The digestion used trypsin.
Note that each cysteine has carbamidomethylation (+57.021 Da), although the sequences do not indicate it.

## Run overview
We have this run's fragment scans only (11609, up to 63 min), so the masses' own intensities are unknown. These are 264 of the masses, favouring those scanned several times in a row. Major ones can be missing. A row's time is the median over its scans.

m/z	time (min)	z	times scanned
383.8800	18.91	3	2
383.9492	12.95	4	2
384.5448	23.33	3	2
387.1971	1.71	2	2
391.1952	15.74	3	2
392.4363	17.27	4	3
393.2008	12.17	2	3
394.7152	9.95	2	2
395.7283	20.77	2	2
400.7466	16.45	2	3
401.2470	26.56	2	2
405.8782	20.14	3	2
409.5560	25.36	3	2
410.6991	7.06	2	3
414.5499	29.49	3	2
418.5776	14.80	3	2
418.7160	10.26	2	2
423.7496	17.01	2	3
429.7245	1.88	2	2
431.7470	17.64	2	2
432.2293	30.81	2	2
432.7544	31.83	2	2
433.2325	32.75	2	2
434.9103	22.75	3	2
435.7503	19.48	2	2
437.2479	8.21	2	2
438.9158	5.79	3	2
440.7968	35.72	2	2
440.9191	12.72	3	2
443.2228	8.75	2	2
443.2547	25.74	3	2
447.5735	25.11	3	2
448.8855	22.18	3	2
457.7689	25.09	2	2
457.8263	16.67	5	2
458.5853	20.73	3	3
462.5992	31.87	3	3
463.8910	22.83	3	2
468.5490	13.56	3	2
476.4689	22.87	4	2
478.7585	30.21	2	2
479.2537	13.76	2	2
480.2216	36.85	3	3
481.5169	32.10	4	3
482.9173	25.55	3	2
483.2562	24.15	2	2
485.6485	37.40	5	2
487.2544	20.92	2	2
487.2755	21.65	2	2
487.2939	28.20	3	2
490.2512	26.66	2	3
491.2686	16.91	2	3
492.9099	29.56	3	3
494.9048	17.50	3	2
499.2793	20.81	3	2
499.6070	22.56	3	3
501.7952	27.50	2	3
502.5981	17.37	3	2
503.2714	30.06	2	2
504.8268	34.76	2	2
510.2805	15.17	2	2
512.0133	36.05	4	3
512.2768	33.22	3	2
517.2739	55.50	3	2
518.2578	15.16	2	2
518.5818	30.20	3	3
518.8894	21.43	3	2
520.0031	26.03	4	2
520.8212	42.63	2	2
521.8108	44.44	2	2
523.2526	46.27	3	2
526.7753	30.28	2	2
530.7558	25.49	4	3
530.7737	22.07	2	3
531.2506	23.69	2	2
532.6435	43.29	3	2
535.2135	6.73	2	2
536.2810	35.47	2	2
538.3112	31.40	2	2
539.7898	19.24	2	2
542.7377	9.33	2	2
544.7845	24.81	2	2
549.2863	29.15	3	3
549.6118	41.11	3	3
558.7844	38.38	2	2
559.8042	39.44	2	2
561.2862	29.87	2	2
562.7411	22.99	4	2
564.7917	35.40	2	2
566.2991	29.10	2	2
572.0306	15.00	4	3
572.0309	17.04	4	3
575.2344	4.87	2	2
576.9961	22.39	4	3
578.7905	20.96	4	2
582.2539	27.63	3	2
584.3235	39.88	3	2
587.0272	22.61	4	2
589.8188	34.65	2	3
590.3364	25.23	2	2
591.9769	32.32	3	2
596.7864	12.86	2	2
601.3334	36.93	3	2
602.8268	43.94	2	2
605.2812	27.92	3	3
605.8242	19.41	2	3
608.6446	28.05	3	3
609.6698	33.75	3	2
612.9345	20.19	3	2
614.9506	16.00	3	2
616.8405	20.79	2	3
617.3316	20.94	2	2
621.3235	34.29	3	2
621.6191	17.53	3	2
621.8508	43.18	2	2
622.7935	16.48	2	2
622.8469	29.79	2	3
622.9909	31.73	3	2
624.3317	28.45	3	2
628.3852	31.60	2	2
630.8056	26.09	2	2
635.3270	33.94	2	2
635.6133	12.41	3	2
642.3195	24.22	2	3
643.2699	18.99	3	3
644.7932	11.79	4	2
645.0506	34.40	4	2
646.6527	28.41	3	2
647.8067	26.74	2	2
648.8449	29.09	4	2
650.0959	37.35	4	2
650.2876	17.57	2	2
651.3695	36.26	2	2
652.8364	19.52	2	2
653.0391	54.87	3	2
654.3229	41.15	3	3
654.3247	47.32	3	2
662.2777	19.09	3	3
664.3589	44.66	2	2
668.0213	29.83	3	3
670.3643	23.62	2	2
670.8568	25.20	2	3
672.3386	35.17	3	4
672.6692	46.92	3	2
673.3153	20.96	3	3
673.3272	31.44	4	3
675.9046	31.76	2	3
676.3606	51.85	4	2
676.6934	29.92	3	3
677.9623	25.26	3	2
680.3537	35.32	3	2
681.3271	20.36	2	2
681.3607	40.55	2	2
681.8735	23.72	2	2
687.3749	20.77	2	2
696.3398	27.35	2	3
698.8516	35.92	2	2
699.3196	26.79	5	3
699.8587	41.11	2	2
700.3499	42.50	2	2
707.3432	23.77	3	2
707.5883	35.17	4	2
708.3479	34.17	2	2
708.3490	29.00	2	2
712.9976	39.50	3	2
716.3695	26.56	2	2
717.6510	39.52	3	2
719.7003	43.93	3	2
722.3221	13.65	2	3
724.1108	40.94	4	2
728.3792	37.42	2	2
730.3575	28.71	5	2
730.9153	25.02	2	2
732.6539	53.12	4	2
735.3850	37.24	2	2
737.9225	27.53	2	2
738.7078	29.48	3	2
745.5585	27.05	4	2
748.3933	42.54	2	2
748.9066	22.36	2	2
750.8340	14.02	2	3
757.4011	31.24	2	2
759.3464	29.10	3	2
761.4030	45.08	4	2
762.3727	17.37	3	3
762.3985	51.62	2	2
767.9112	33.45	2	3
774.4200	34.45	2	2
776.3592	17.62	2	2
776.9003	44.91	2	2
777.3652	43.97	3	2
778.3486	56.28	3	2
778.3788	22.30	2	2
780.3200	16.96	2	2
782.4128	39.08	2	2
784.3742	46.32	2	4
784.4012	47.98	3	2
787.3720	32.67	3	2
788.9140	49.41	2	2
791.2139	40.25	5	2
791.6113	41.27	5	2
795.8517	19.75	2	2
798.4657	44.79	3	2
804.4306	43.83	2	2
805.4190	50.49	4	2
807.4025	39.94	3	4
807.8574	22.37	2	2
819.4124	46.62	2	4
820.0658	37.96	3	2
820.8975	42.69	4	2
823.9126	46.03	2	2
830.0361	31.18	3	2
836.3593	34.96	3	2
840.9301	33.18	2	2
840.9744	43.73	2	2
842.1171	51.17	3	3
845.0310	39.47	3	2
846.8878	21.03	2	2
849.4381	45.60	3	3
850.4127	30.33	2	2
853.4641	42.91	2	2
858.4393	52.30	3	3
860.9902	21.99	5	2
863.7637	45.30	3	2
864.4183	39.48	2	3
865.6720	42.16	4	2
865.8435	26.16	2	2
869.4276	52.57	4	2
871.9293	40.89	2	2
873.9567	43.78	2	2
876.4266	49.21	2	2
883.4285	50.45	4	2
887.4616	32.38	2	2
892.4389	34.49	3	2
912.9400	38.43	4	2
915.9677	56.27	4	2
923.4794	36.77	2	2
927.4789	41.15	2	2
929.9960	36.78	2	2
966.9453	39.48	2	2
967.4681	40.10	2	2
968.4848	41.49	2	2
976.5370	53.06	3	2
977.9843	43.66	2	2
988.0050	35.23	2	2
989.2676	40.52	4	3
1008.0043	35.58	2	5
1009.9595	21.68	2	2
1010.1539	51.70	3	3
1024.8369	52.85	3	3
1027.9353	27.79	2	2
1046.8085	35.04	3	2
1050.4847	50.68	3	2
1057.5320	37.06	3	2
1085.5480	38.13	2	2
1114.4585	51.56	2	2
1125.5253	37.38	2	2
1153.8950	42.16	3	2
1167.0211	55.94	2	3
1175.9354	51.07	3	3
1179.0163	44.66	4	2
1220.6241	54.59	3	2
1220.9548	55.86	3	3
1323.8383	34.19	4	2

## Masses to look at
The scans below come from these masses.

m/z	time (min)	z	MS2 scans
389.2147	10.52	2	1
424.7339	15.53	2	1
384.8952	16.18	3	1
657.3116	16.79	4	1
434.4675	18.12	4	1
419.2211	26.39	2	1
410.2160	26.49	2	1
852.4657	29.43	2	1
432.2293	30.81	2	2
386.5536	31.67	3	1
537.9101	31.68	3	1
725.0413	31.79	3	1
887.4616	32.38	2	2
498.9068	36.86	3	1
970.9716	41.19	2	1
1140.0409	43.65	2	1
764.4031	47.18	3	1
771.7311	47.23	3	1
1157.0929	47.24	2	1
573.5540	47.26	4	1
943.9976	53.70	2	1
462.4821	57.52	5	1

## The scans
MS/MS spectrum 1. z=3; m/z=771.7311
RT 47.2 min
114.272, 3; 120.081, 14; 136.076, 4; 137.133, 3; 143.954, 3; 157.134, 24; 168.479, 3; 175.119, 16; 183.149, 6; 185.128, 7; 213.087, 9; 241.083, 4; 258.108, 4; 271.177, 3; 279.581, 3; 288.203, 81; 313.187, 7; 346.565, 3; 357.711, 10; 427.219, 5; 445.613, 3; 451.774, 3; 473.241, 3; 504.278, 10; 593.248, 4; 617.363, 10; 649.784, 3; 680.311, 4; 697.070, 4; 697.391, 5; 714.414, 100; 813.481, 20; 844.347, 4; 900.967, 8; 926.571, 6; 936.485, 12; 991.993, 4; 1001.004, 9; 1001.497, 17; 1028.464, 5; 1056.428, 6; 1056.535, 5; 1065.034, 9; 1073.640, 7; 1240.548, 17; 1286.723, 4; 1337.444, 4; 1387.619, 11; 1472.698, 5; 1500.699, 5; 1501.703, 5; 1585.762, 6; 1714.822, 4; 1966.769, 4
Possible identities:
* ALQEATYQTPDFIVPLTDLR, carrying a sodium ion in place of a proton (+21.982 Da) at an undetermined site | very likely
Identified fragments:
120.081 → immonium F
136.076 → immonium Y
157.134 → a2
175.119 → y1
185.128 → b2
258.108 → internal QE
271.177 → y2-NH3
288.203 → y2
313.187 → b3
357.711 → y6^2+
427.219 → internal PLTD
504.278 → y4
617.363 → y5
697.391 → y6-NH3
714.414 → y6
813.481 → y7
900.967 → y15^2+
926.571 → y8
936.485 → y16^2+
991.993 → y17-H2O^2+
1001.004 → y17^2+
1065.034 → y18^2+
1073.640 → y9
1240.548 → b11
1387.619 → b12
1472.698 → a13
1500.699 → b13
1501.703 → b13 isotope

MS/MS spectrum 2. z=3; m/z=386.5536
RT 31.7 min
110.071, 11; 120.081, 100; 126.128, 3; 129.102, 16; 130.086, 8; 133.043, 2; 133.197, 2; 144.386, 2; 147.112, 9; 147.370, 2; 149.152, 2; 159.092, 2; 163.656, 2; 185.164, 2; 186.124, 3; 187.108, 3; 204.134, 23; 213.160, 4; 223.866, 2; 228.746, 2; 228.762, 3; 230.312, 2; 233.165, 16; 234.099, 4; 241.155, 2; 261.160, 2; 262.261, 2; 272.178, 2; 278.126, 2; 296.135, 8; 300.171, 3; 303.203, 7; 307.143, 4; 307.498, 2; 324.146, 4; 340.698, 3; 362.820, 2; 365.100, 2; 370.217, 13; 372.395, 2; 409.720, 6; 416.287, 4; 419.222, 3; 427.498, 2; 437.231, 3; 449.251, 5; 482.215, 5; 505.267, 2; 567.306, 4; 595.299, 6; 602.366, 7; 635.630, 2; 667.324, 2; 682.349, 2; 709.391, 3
Possible identities:
* FLGTHWLVGK | near certain
Identified fragments:
110.071 → immonium H
120.081 → immonium F
129.102 → y1-H2O
130.086 → y1-NH3
147.112 → y1
159.092 → immonium W
185.164 → internal LV-CO
186.124 → y2-H2O
187.108 → y2-NH3
204.134 → y2
213.160 → internal LV
233.165 → a2
261.160 → b2
278.126 → internal GTH-H2O
296.135 → internal GTH
300.171 → b3-H2O
303.203 → y3
324.146 → internal HW
370.217 → y6^2+
416.287 → y4
437.231 → internal HWL
449.251 → y8^2+
482.215 → internal GTHW
602.366 → y5

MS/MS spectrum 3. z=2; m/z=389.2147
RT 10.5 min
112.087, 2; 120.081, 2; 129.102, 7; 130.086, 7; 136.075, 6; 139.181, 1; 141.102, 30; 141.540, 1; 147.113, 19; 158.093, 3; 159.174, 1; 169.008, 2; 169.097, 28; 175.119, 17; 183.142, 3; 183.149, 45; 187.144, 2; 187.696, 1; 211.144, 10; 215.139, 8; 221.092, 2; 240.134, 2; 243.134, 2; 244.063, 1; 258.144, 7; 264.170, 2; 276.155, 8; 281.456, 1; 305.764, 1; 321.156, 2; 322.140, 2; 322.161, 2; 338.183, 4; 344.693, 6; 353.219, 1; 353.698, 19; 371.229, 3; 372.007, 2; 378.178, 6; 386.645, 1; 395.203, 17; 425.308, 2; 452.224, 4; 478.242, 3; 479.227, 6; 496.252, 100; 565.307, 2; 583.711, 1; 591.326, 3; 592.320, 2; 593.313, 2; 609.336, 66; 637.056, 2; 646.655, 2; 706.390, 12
Possible identities:
* APITGYR | near certain
Identified fragments:
112.087 → immonium R-NH3
136.075 → immonium Y
141.102 → a2
158.093 → y1-NH3
169.097 → b2
175.119 → y1
183.149 → internal PI-CO
187.144 → internal IT-CO
211.144 → internal PI
215.139 → internal IT
221.092 → internal GY
264.170 → b3-H2O
321.156 → y2-NH3
322.140 → internal TGY
338.183 → y2
344.693 → y6-H2O^2+
353.698 → y6^2+
378.178 → y3-NH3
395.203 → y3
478.242 → y4-H2O
479.227 → y4-NH3
496.252 → y4
591.326 → y5-H2O
609.336 → y5
706.390 → y6

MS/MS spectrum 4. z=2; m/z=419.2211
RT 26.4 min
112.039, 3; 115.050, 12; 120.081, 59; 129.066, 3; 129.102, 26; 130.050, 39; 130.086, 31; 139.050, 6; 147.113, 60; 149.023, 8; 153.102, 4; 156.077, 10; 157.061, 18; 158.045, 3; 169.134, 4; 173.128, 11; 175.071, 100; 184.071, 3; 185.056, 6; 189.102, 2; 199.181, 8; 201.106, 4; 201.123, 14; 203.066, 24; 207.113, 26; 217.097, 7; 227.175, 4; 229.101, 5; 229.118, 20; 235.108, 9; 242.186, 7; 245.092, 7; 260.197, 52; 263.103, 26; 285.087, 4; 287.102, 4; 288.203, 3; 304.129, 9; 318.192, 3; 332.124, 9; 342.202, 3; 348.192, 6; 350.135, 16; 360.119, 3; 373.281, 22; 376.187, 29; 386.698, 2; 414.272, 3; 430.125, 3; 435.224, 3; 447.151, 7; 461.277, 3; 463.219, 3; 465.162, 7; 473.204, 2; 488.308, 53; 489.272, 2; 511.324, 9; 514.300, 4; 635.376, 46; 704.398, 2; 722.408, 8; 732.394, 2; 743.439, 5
Possible identities:
* DSFDIIK | near certain
Identified fragments:
120.081 → immonium F
129.102 → y1-H2O
130.086 → y1-NH3
147.113 → y1
175.071 → a2
185.056 → b2-H2O
199.181 → internal II-CO
201.123 → internal DI-CO
203.066 → b2
207.113 → internal SF-CO
217.097 → internal SF-H2O
227.175 → internal II
229.118 → internal DI
235.108 → internal SF
242.186 → y2-H2O
260.197 → y2
263.103 → internal FD
318.192 → y5^2+
332.124 → b3-H2O
342.202 → internal DII
350.135 → b3
373.281 → y3
376.187 → internal FDI
447.151 → b4-H2O
463.219 → internal SFDI
465.162 → b4
488.308 → y4
489.272 → internal FDII
635.376 → y5
704.398 → y6-H2O
722.408 → y6

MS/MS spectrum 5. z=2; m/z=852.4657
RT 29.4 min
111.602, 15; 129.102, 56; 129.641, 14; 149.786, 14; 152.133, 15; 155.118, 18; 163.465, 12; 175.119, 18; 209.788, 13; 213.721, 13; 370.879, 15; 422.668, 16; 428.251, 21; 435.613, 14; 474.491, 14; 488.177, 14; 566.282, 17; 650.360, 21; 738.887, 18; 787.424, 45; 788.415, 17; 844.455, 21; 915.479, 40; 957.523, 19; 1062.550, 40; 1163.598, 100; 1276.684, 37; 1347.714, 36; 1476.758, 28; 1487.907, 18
Possible identities:
* KVEALTFQHNFLTR | near certain
Identified fragments:
175.119 → y1
428.251 → b4
650.360 → y5
738.887 → y12^2+
787.424 → y6
788.415 → y13^2+
915.479 → y7
1062.550 → y8
1163.598 → y9
1276.684 → y10
1347.714 → y11
1476.758 → y12

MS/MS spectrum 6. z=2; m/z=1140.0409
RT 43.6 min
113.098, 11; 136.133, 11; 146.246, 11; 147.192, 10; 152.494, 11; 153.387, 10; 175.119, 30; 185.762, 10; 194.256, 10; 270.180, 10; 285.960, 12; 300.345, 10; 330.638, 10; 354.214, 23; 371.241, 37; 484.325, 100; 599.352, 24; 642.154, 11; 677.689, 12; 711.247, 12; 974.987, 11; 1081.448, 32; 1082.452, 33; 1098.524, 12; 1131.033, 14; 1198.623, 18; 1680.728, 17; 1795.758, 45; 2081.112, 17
Possible identities:
* AMELLQEEDLIEEDDIPVR, carrying a sodium ion in place of a proton (+21.982 Da) at an undetermined site | toss-up
Identified fragments:
175.119 → y1
354.214 → y3-NH3
371.241 → y3
484.325 → y4
599.352 → y5
1081.448 → b9
1082.452 → b9 isotope
1131.033 → p-H2O^2+
1198.623 → y10
1680.728 → b14
1795.758 → b15

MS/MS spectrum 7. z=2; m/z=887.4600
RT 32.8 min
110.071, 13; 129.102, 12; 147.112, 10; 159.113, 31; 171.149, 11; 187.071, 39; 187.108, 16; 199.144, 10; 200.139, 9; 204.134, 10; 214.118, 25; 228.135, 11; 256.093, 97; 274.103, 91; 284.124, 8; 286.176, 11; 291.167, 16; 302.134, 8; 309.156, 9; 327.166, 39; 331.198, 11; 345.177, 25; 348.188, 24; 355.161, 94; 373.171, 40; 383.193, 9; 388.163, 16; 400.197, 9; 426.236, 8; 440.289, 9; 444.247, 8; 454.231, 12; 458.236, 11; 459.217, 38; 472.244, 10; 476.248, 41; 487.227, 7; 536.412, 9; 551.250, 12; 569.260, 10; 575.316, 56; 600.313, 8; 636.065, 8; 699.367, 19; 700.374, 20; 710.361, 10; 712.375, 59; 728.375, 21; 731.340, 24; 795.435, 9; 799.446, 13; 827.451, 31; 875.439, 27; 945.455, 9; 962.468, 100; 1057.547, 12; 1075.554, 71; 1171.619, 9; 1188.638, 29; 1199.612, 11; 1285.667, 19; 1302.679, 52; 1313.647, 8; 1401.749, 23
Possible identities:
* ADSVVNLLSYHVQGSGK | near certain
Identified fragments:
110.071 → immonium H
129.102 → y1-H2O
147.112 → y1
171.149 → internal VV-CO
187.071 → b2
187.108 → y2-NH3
199.144 → internal VV
200.139 → internal NL-CO
204.134 → y2
214.118 → internal VN
228.135 → internal NL
256.093 → b3-H2O
274.103 → b3
284.124 → internal DSV-H2O
286.176 → internal SVV
291.167 → y3
302.134 → internal DSV
345.177 → a4
348.188 → y4
355.161 → b4-H2O
373.171 → b4
388.163 → internal SYH
400.197 → internal YHV
440.289 → internal VNLL
444.247 → a5
454.231 → b5-H2O
458.236 → y5-H2O
459.217 → y5-NH3
472.244 → b5
476.248 → y5
487.227 → internal SYHV
569.260 → b6-NH3
575.316 → y6
600.313 → b11^2+
699.367 → b7
712.375 → y7
875.439 → y8
962.468 → y9
1057.547 → y10-H2O
1075.554 → y10
1171.619 → y11-NH3
1188.638 → y11
1199.612 → b11
1302.679 → y12
1401.749 → y13

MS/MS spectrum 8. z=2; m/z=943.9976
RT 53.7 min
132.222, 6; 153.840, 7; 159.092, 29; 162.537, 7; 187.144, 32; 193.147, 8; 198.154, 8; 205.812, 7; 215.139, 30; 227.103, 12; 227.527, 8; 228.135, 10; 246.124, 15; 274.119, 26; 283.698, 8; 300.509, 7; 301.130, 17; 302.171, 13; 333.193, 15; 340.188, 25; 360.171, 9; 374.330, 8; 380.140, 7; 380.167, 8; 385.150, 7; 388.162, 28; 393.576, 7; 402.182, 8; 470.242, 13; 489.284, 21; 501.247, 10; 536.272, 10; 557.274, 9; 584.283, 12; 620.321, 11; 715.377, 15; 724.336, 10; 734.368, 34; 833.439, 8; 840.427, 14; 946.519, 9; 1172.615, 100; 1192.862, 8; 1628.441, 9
Possible identities:
* TLSWNIPELVNMGVWK | near certain
Identified fragments:
159.092 → immonium W
187.144 → a2
215.139 → b2
227.103 → internal PE
228.135 → internal NI
246.124 → internal SW-CO
274.119 → internal SW
301.130 → internal WN
302.171 → b3
333.193 → y2
340.188 → internal IPE
388.162 → internal SWN
402.182 → internal VNMG
470.242 → b4-H2O
489.284 → y4
501.247 → internal LSWN
584.283 → b5-H2O
620.321 → y5
715.377 → b6
734.368 → y6
833.439 → y7
946.519 → y8
1172.615 → y10

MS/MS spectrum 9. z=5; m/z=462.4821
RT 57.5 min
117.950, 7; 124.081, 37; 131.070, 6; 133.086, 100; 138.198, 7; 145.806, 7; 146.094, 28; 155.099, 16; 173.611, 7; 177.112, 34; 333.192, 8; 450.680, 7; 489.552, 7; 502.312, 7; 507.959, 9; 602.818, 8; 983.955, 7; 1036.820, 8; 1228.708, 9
Possible identities: no peptide assigned

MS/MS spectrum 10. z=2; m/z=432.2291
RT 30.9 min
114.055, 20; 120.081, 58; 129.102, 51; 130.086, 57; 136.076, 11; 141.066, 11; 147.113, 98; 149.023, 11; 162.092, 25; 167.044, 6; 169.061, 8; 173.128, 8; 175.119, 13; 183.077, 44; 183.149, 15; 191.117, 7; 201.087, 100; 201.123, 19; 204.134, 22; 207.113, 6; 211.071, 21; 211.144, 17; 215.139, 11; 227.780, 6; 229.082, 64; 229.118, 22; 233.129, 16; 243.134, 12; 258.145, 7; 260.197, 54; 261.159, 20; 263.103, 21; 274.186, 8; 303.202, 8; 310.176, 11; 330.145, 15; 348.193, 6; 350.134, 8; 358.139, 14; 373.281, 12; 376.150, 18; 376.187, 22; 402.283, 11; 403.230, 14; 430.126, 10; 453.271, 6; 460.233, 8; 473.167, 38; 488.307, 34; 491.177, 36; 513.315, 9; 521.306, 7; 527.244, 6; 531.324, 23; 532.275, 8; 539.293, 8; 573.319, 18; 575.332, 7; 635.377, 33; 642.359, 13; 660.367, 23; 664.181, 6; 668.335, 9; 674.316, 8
Against scan 4, this peptide measures about 26.02 Da heavier. The peaks in common include scan 4's y1, y2, y3, y4 and y5. Moved by the same mass: that scan's b2 to 229.082, b3 to 376.150, b4 to 491.177.
Possible identities:
* [Delta:H(2)C(2)]-DSFDIIK | very likely
Identified fragments:
114.055 → a1
120.081 → immonium F
129.102 → y1-H2O
130.086 → y1-NH3
147.113 → y1
201.087 → a2
201.123 → internal DI-CO
211.071 → b2-H2O
229.082 → b2
229.118 → internal DI
260.197 → y2
263.103 → internal FD
350.134 → internal SFD
358.139 → b3-H2O
373.281 → y3
376.150 → b3
376.187 → internal FDI
473.167 → b4-H2O
488.307 → y4
491.177 → b4
635.377 → y5

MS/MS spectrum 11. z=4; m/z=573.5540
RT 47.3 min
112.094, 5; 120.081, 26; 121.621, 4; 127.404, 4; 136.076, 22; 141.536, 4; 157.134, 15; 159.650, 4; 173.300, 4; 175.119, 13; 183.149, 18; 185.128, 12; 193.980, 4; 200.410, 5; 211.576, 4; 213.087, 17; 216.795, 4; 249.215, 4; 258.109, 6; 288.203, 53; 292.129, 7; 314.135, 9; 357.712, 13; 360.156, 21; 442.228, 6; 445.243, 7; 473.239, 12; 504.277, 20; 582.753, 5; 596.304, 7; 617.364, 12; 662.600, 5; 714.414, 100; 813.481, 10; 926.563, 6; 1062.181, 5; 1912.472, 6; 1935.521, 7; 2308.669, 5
Against scan 1, this peptide measures about 21.98 Da lighter. Recurring here: scan 1's y1, y2, y4, y5, y6, y6^2+, y7 and y8.
Possible identities:
* ALQEATYQTPDFIVPLTDLR | very likely
Identified fragments:
120.081 → immonium F
136.076 → immonium Y
157.134 → a2
175.119 → y1
185.128 → b2
213.087 → internal PD
258.109 → internal QE
288.203 → y2
292.129 → internal YQ
314.135 → internal TPD
357.712 → y6^2+
360.156 → internal PDF
442.228 → b4
473.239 → internal PDFI
504.277 → y4
596.304 → b6-H2O
617.364 → y5
714.414 → y6
813.481 → y7
926.563 → y8

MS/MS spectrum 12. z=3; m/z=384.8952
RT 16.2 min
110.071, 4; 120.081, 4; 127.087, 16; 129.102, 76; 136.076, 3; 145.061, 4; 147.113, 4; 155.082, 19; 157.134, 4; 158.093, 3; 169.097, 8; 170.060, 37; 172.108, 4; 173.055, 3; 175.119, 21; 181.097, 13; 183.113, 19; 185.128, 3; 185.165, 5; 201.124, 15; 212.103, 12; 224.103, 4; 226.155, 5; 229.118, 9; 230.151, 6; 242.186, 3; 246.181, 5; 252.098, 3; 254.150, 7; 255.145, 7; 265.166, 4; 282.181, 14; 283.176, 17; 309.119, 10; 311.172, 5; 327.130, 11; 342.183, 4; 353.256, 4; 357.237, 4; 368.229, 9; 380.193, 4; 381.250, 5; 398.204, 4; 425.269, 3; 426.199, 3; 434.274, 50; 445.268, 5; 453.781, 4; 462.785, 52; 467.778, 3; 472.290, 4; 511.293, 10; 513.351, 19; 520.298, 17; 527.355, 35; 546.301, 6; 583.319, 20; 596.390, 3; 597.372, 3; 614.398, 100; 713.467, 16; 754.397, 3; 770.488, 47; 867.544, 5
Possible identities:
* LDGPGVTKPLR | near certain
Identified fragments:
127.087 → internal GP-CO
145.061 → internal DG-CO
155.082 → internal GP
158.093 → y1-NH3
173.055 → internal DG
175.119 → y1
201.124 → a2
212.103 → internal GPG
226.155 → internal KP
229.118 → b2
230.151 → internal TK
254.150 → internal PGV
311.172 → internal GPGV
327.130 → internal DGPG
357.237 → y6^2+
368.229 → y3-NH3
425.269 → y8-H2O^2+
434.274 → y8^2+
453.781 → y9-H2O^2+
462.785 → y9^2+
511.293 → y10-H2O^2+
513.351 → y4
520.298 → y10^2+
596.390 → y5-H2O
597.372 → y5-NH3
614.398 → y5
713.467 → y6
770.488 → y7
867.544 → y8

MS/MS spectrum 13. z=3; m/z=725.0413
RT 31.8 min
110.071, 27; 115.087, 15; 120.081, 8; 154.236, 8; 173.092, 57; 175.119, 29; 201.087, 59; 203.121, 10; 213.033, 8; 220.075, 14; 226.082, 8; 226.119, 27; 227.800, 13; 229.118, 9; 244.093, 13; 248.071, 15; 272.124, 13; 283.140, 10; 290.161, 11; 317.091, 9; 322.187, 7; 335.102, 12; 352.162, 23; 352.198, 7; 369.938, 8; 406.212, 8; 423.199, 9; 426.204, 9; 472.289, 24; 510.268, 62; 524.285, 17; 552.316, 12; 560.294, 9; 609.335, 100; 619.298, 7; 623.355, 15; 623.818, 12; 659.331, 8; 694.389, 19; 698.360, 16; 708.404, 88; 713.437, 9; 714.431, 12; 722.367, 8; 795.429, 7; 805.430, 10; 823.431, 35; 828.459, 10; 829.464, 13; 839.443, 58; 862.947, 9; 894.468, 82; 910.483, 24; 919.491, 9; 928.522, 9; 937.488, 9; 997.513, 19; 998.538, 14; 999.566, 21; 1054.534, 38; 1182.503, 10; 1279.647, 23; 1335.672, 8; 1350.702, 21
Possible identities:
* AEATTLHVAPQGSAMVVSTFR | near certain
Identified fragments:
110.071 → immonium H
120.081 → immonium F
173.092 → a2
175.119 → y1
201.087 → b2
226.119 → internal PQ
272.124 → b3
283.140 → internal PQG
322.187 → y2
352.198 → internal TLH
406.212 → y3-NH3
510.268 → y4
560.294 → b11^2+
609.335 → y5
659.331 → b14-NH3^2+
708.404 → y6
823.431 → b8
839.443 → y7
894.468 → b9
910.483 → y8
997.513 → y9
1054.534 → y10
1279.647 → y12

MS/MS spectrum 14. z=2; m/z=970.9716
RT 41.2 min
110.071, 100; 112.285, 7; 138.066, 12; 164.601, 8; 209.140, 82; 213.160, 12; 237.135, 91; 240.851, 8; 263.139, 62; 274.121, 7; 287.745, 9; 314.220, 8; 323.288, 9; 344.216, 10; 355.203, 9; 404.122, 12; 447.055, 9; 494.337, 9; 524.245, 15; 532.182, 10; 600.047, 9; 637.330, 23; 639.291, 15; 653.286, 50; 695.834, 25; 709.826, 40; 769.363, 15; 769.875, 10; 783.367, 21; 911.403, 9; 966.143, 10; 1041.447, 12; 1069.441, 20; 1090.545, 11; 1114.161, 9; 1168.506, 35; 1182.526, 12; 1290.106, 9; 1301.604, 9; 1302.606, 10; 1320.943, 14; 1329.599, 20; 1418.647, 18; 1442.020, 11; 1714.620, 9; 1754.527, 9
Possible identities:
* HVSEAICNEQHLFLPF | near certain
Identified fragments:
110.071 → immonium H
209.140 → a2
237.135 → b2
263.139 → y2
274.121 → internal IC
404.122 → internal CNE
524.245 → b5
532.182 → internal CNEQ
637.330 → b6
653.286 → b11^2+
709.826 → b12^2+
783.367 → b13^2+
911.403 → b8
1168.506 → b10
1418.647 → b12

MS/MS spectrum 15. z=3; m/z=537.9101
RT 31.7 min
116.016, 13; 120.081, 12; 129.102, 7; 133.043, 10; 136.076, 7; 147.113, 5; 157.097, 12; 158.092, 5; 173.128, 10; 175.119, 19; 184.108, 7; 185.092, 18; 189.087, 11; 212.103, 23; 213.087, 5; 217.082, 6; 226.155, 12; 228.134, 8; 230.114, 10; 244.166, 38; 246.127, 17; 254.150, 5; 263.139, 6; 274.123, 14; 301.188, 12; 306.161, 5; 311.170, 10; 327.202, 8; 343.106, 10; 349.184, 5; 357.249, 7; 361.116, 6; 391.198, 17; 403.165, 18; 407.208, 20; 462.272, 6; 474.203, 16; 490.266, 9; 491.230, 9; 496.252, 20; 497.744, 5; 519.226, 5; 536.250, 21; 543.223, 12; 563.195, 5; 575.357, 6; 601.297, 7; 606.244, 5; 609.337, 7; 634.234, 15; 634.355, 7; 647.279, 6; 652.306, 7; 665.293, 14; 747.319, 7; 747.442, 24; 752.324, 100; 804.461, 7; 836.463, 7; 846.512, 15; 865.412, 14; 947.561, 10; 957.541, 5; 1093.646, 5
Possible identities:
* CLEACLISEETMR | near certain
Identified fragments:
133.043 → a1
158.092 → y1-NH3
175.119 → y1
246.127 → a2
274.123 → b2
306.161 → y2
343.106 → internal EAC-H2O
361.116 → internal EAC
403.165 → b3
407.208 → y3
474.203 → b4
519.226 → y4-NH3
536.250 → y4
634.234 → b5
647.279 → y5-H2O
665.293 → y5
747.319 → b6
752.324 → y6
865.412 → y7

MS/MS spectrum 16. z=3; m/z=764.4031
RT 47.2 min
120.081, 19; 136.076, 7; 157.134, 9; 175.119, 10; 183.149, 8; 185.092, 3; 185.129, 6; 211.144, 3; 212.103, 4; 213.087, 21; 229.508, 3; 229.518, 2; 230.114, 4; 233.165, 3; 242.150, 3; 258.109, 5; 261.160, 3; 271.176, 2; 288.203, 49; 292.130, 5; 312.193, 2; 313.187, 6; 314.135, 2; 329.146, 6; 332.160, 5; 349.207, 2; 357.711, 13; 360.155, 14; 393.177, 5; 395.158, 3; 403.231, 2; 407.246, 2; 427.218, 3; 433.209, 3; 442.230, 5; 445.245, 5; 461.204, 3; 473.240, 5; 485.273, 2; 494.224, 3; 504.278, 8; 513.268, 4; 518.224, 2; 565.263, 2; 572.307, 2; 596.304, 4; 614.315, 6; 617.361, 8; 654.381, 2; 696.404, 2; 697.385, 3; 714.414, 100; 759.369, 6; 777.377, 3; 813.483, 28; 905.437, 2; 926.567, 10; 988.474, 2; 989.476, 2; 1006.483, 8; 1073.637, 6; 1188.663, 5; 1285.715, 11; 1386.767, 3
The same neutral mass as scan 11, at another charge and at about the same time. The peaks in common include scan 11's y1, y2, y4, y5, y6, y6^2+, y7 and y8.
Possible identities:
* ALQEATYQTPDFIVPLTDLR | near certain
Identified fragments:
120.081 → immonium F
136.076 → immonium Y
157.134 → a2
175.119 → y1
183.149 → internal PL-CO
185.092 → internal PD-CO
185.129 → b2
211.144 → internal PL
212.103 → internal QT-H2O
213.087 → internal PD
230.114 → internal QT
233.165 → internal FI-CO
242.150 → internal LQ
258.109 → internal QE
261.160 → internal FI
271.176 → y2-NH3
288.203 → y2
292.130 → internal YQ
312.193 → internal PLT
313.187 → b3
314.135 → internal TPD
329.146 → internal QEA
357.711 → y6^2+
360.155 → internal PDF
393.177 → internal TYQ
403.231 → y3
407.246 → y7^2+
427.218 → internal PLTD
442.230 → b4
461.204 → internal TPDF
473.240 → internal PDFI
485.273 → a5
494.224 → internal TYQT
504.278 → y4
513.268 → b5
572.307 → internal PDFIV
596.304 → b6-H2O
614.315 → b6
617.361 → y5
696.404 → y6-H2O
697.385 → y6-NH3
714.414 → y6
759.369 → b7-H2O
777.377 → b7
813.483 → y7
905.437 → b8
926.567 → y8
988.474 → b9-H2O
989.476 → b9-H2O isotope
1006.483 → b9
1073.637 → y9
1188.663 → y10
1285.715 → y11
1386.767 → y12

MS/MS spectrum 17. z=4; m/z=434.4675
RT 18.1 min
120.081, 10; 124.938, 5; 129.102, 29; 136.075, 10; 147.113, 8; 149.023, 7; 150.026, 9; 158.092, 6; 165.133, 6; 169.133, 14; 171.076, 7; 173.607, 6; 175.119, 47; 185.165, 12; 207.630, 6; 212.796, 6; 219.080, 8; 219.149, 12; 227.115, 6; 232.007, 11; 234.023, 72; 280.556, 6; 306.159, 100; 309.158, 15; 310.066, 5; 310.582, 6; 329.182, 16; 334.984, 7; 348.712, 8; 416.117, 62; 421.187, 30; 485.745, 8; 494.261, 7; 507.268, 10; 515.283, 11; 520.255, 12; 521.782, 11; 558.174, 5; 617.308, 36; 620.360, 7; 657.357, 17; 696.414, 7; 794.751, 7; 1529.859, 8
Possible identities:
* KGTLDKETNMPVDMR | near certain
Identified fragments:
158.092 → y1-NH3
175.119 → y1
306.159 → y2
309.158 → y5^2+
421.187 → y3
485.745 → b9-NH3^2+
494.261 → b9^2+
515.283 → b5
520.255 → y4
617.308 → y5

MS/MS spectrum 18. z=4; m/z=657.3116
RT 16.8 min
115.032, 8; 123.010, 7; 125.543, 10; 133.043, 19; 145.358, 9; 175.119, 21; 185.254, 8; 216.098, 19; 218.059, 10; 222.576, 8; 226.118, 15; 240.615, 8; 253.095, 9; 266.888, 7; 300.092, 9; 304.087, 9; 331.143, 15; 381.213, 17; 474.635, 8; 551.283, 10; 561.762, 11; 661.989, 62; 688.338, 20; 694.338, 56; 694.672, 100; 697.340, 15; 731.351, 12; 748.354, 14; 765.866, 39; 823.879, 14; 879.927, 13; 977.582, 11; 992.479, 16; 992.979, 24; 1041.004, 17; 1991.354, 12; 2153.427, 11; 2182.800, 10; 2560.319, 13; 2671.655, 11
Possible identities:
* IGCSQPPQIDHGTINSSSSAEERR | very likely
Identified fragments:
133.043 → immonium C(cam)
175.119 → y1
216.098 → internal SQ
218.059 → internal GC
226.118 → internal QP
253.095 → internal DH
331.143 → b3
551.283 → internal PPQID
561.762 → y10^2+
661.989 → y18^3+
688.338 → y13-H2O^2+
694.338 → y19^3+
694.672 → y19^3+ isotope
697.340 → y13^2+
765.866 → y14^2+
879.927 → y16^2+
992.479 → y18^2+
992.979 → y18^2+ isotope
1041.004 → y19^2+

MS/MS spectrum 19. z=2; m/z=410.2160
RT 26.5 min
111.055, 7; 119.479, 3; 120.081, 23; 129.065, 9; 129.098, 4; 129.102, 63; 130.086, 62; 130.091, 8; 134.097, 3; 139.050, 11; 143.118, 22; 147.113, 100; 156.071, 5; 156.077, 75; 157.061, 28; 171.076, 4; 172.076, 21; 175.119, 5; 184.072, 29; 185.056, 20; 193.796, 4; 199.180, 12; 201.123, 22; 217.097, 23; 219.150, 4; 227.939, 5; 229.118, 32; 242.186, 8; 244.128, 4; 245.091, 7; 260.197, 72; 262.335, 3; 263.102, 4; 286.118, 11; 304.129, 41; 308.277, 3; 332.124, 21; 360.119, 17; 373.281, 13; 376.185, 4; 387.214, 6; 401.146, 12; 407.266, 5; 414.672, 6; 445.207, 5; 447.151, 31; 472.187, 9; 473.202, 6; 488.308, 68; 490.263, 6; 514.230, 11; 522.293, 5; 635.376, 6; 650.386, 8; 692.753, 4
Relative to scan 4, the neutral mass is about 18.01 Da lighter. The peaks in common include scan 4's y1, y2, y3, y4 and y5. Moved by the same mass: that scan's b2 to 185.056, b3 to 332.124, b4 to 447.151.
Possible identities:
* DS[Dehydrated]FDIIK | toss-up
* D[Dehydrated]SFDIIK | long shot
The peaks do not settle the modification site.
Identified fragments (top candidate):
120.081 → immonium F
129.102 → y1-H2O
130.086 → y1-NH3
147.113 → y1
157.061 → a2
185.056 → b2
201.123 → internal DI-CO
217.097 → internal S[Dehydrated]F
229.118 → internal DI
242.186 → y2-H2O
260.197 → y2
263.102 → internal FD
304.129 → a3
332.124 → b3
373.281 → y3
376.185 → internal FDI
445.207 → internal S[Dehydrated]FDI
447.151 → b4
488.308 → y4
635.376 → y5

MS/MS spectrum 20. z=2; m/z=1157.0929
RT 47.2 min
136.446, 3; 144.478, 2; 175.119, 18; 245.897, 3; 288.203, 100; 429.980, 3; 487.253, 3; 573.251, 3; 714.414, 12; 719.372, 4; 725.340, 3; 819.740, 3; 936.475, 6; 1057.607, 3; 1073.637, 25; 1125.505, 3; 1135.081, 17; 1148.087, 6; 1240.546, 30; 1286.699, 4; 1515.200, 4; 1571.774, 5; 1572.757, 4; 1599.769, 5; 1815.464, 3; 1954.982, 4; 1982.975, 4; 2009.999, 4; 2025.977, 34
Possible identities:
* ALQEATYQTPDFIVPLTDLR, carrying a sodium ion in place of a proton (+21.982 Da) at an undetermined site | toss-up
Identified fragments:
175.119 → y1
288.203 → y2
487.253 → y4-NH3
714.414 → y6
1073.637 → y9
1148.087 → p-H2O^2+
1240.546 → b11
1571.774 → a14
1599.769 → b14
1982.975 → y17-H2O
2025.977 → b18

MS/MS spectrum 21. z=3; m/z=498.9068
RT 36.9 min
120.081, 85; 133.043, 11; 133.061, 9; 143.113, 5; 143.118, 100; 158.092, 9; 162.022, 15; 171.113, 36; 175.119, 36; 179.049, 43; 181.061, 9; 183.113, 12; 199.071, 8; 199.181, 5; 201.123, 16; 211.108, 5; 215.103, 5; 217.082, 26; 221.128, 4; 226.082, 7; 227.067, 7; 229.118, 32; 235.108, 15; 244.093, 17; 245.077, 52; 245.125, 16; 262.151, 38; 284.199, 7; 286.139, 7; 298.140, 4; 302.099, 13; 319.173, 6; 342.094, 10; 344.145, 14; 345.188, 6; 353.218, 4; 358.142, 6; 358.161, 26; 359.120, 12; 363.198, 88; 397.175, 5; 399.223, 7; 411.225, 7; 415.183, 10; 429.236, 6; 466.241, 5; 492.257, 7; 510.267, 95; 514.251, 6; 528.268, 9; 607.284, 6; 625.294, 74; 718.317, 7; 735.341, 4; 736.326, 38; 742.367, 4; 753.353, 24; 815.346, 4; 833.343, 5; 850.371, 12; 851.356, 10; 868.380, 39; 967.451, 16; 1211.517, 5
Possible identities:
* GLIDEVDQDFTSR | near certain
Identified fragments:
120.081 → immonium F
143.118 → a2
158.092 → y1-NH3
171.113 → b2
175.119 → y1
201.123 → internal ID-CO
215.103 → internal VD
217.082 → internal DE-CO
227.067 → internal DE-H2O
229.118 → internal ID
244.093 → internal DQ
245.077 → internal DE
245.125 → y2-NH3
262.151 → y2
284.199 → b3
344.145 → internal DEV
345.188 → y3-H2O
358.161 → internal IDE
359.120 → internal DQD
363.198 → y3
399.223 → b4
492.257 → y4-H2O
510.267 → y4
528.268 → b5
607.284 → y5-H2O
625.294 → y5
735.341 → y6-H2O
736.326 → y6-NH3
742.367 → b7
753.353 → y6
850.371 → y7-H2O
851.356 → y7-NH3
868.380 → y7
967.451 → y8
1211.517 → y10

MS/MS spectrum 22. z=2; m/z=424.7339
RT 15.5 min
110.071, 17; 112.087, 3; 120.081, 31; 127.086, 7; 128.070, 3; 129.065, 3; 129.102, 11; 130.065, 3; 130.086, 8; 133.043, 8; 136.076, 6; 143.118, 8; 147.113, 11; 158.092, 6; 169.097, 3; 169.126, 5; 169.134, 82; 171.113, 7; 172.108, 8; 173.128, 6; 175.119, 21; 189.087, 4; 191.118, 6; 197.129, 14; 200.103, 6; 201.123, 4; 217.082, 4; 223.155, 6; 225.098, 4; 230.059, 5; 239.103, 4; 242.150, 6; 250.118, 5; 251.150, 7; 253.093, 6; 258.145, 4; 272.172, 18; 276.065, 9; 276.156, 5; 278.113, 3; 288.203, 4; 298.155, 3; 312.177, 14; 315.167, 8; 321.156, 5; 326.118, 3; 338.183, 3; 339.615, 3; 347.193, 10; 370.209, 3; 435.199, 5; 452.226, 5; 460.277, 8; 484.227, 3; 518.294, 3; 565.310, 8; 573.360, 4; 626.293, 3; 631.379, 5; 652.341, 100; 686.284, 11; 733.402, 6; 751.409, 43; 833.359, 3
Possible identities:
* PVSINYR | near certain
Identified fragments:
112.087 → immonium R-NH3
136.076 → immonium Y
158.092 → y1-NH3
169.134 → a2
173.128 → internal SI-CO
175.119 → y1
197.129 → b2
201.123 → internal SI
250.118 → internal NY-CO
278.113 → internal NY
315.167 → internal SIN
321.156 → y2-NH3
338.183 → y2
435.199 → y3-NH3
452.226 → y3
565.310 → y4
652.341 → y5
733.402 → y6-H2O
751.409 → y6

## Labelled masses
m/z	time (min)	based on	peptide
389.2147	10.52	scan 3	APITGYR
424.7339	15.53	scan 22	PVSINYR
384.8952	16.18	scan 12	LDGPGVTKPLR
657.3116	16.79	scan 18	IGCSQPPQIDHGTINSSSSAEERR
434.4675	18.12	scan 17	KGTLDKETNMPVDMR
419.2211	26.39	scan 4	DSFDIIK
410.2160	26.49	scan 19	DS[Dehydrated]FDIIK (site uncertain)
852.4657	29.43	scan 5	KVEALTFQHNFLTR
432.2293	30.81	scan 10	[Delta:H(2)C(2)]-DSFDIIK
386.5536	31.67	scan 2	FLGTHWLVGK
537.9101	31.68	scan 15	CLEACLISEETMR
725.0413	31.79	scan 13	AEATTLHVAPQGSAMVVSTFR
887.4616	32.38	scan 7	ADSVVNLLSYHVQGSGK
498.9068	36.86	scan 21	GLIDEVDQDFTSR
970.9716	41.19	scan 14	HVSEAICNEQHLFLPF
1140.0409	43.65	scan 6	AMELLQEEDLIEEDDIPVR + a sodium ion in place of a proton (+21.982 Da) (site open) (only a guess)
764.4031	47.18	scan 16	ALQEATYQTPDFIVPLTDLR
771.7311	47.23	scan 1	ALQEATYQTPDFIVPLTDLR plus a sodium ion in place of a proton (+21.982 Da), site not determined
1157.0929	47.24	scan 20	ALQEATYQTPDFIVPLTDLR plus a sodium ion in place of a proton (+21.982 Da), site not determined (only a guess)
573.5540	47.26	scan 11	ALQEATYQTPDFIVPLTDLR
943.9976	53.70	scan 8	TLSWNIPELVNMGVWK
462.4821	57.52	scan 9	unlabelled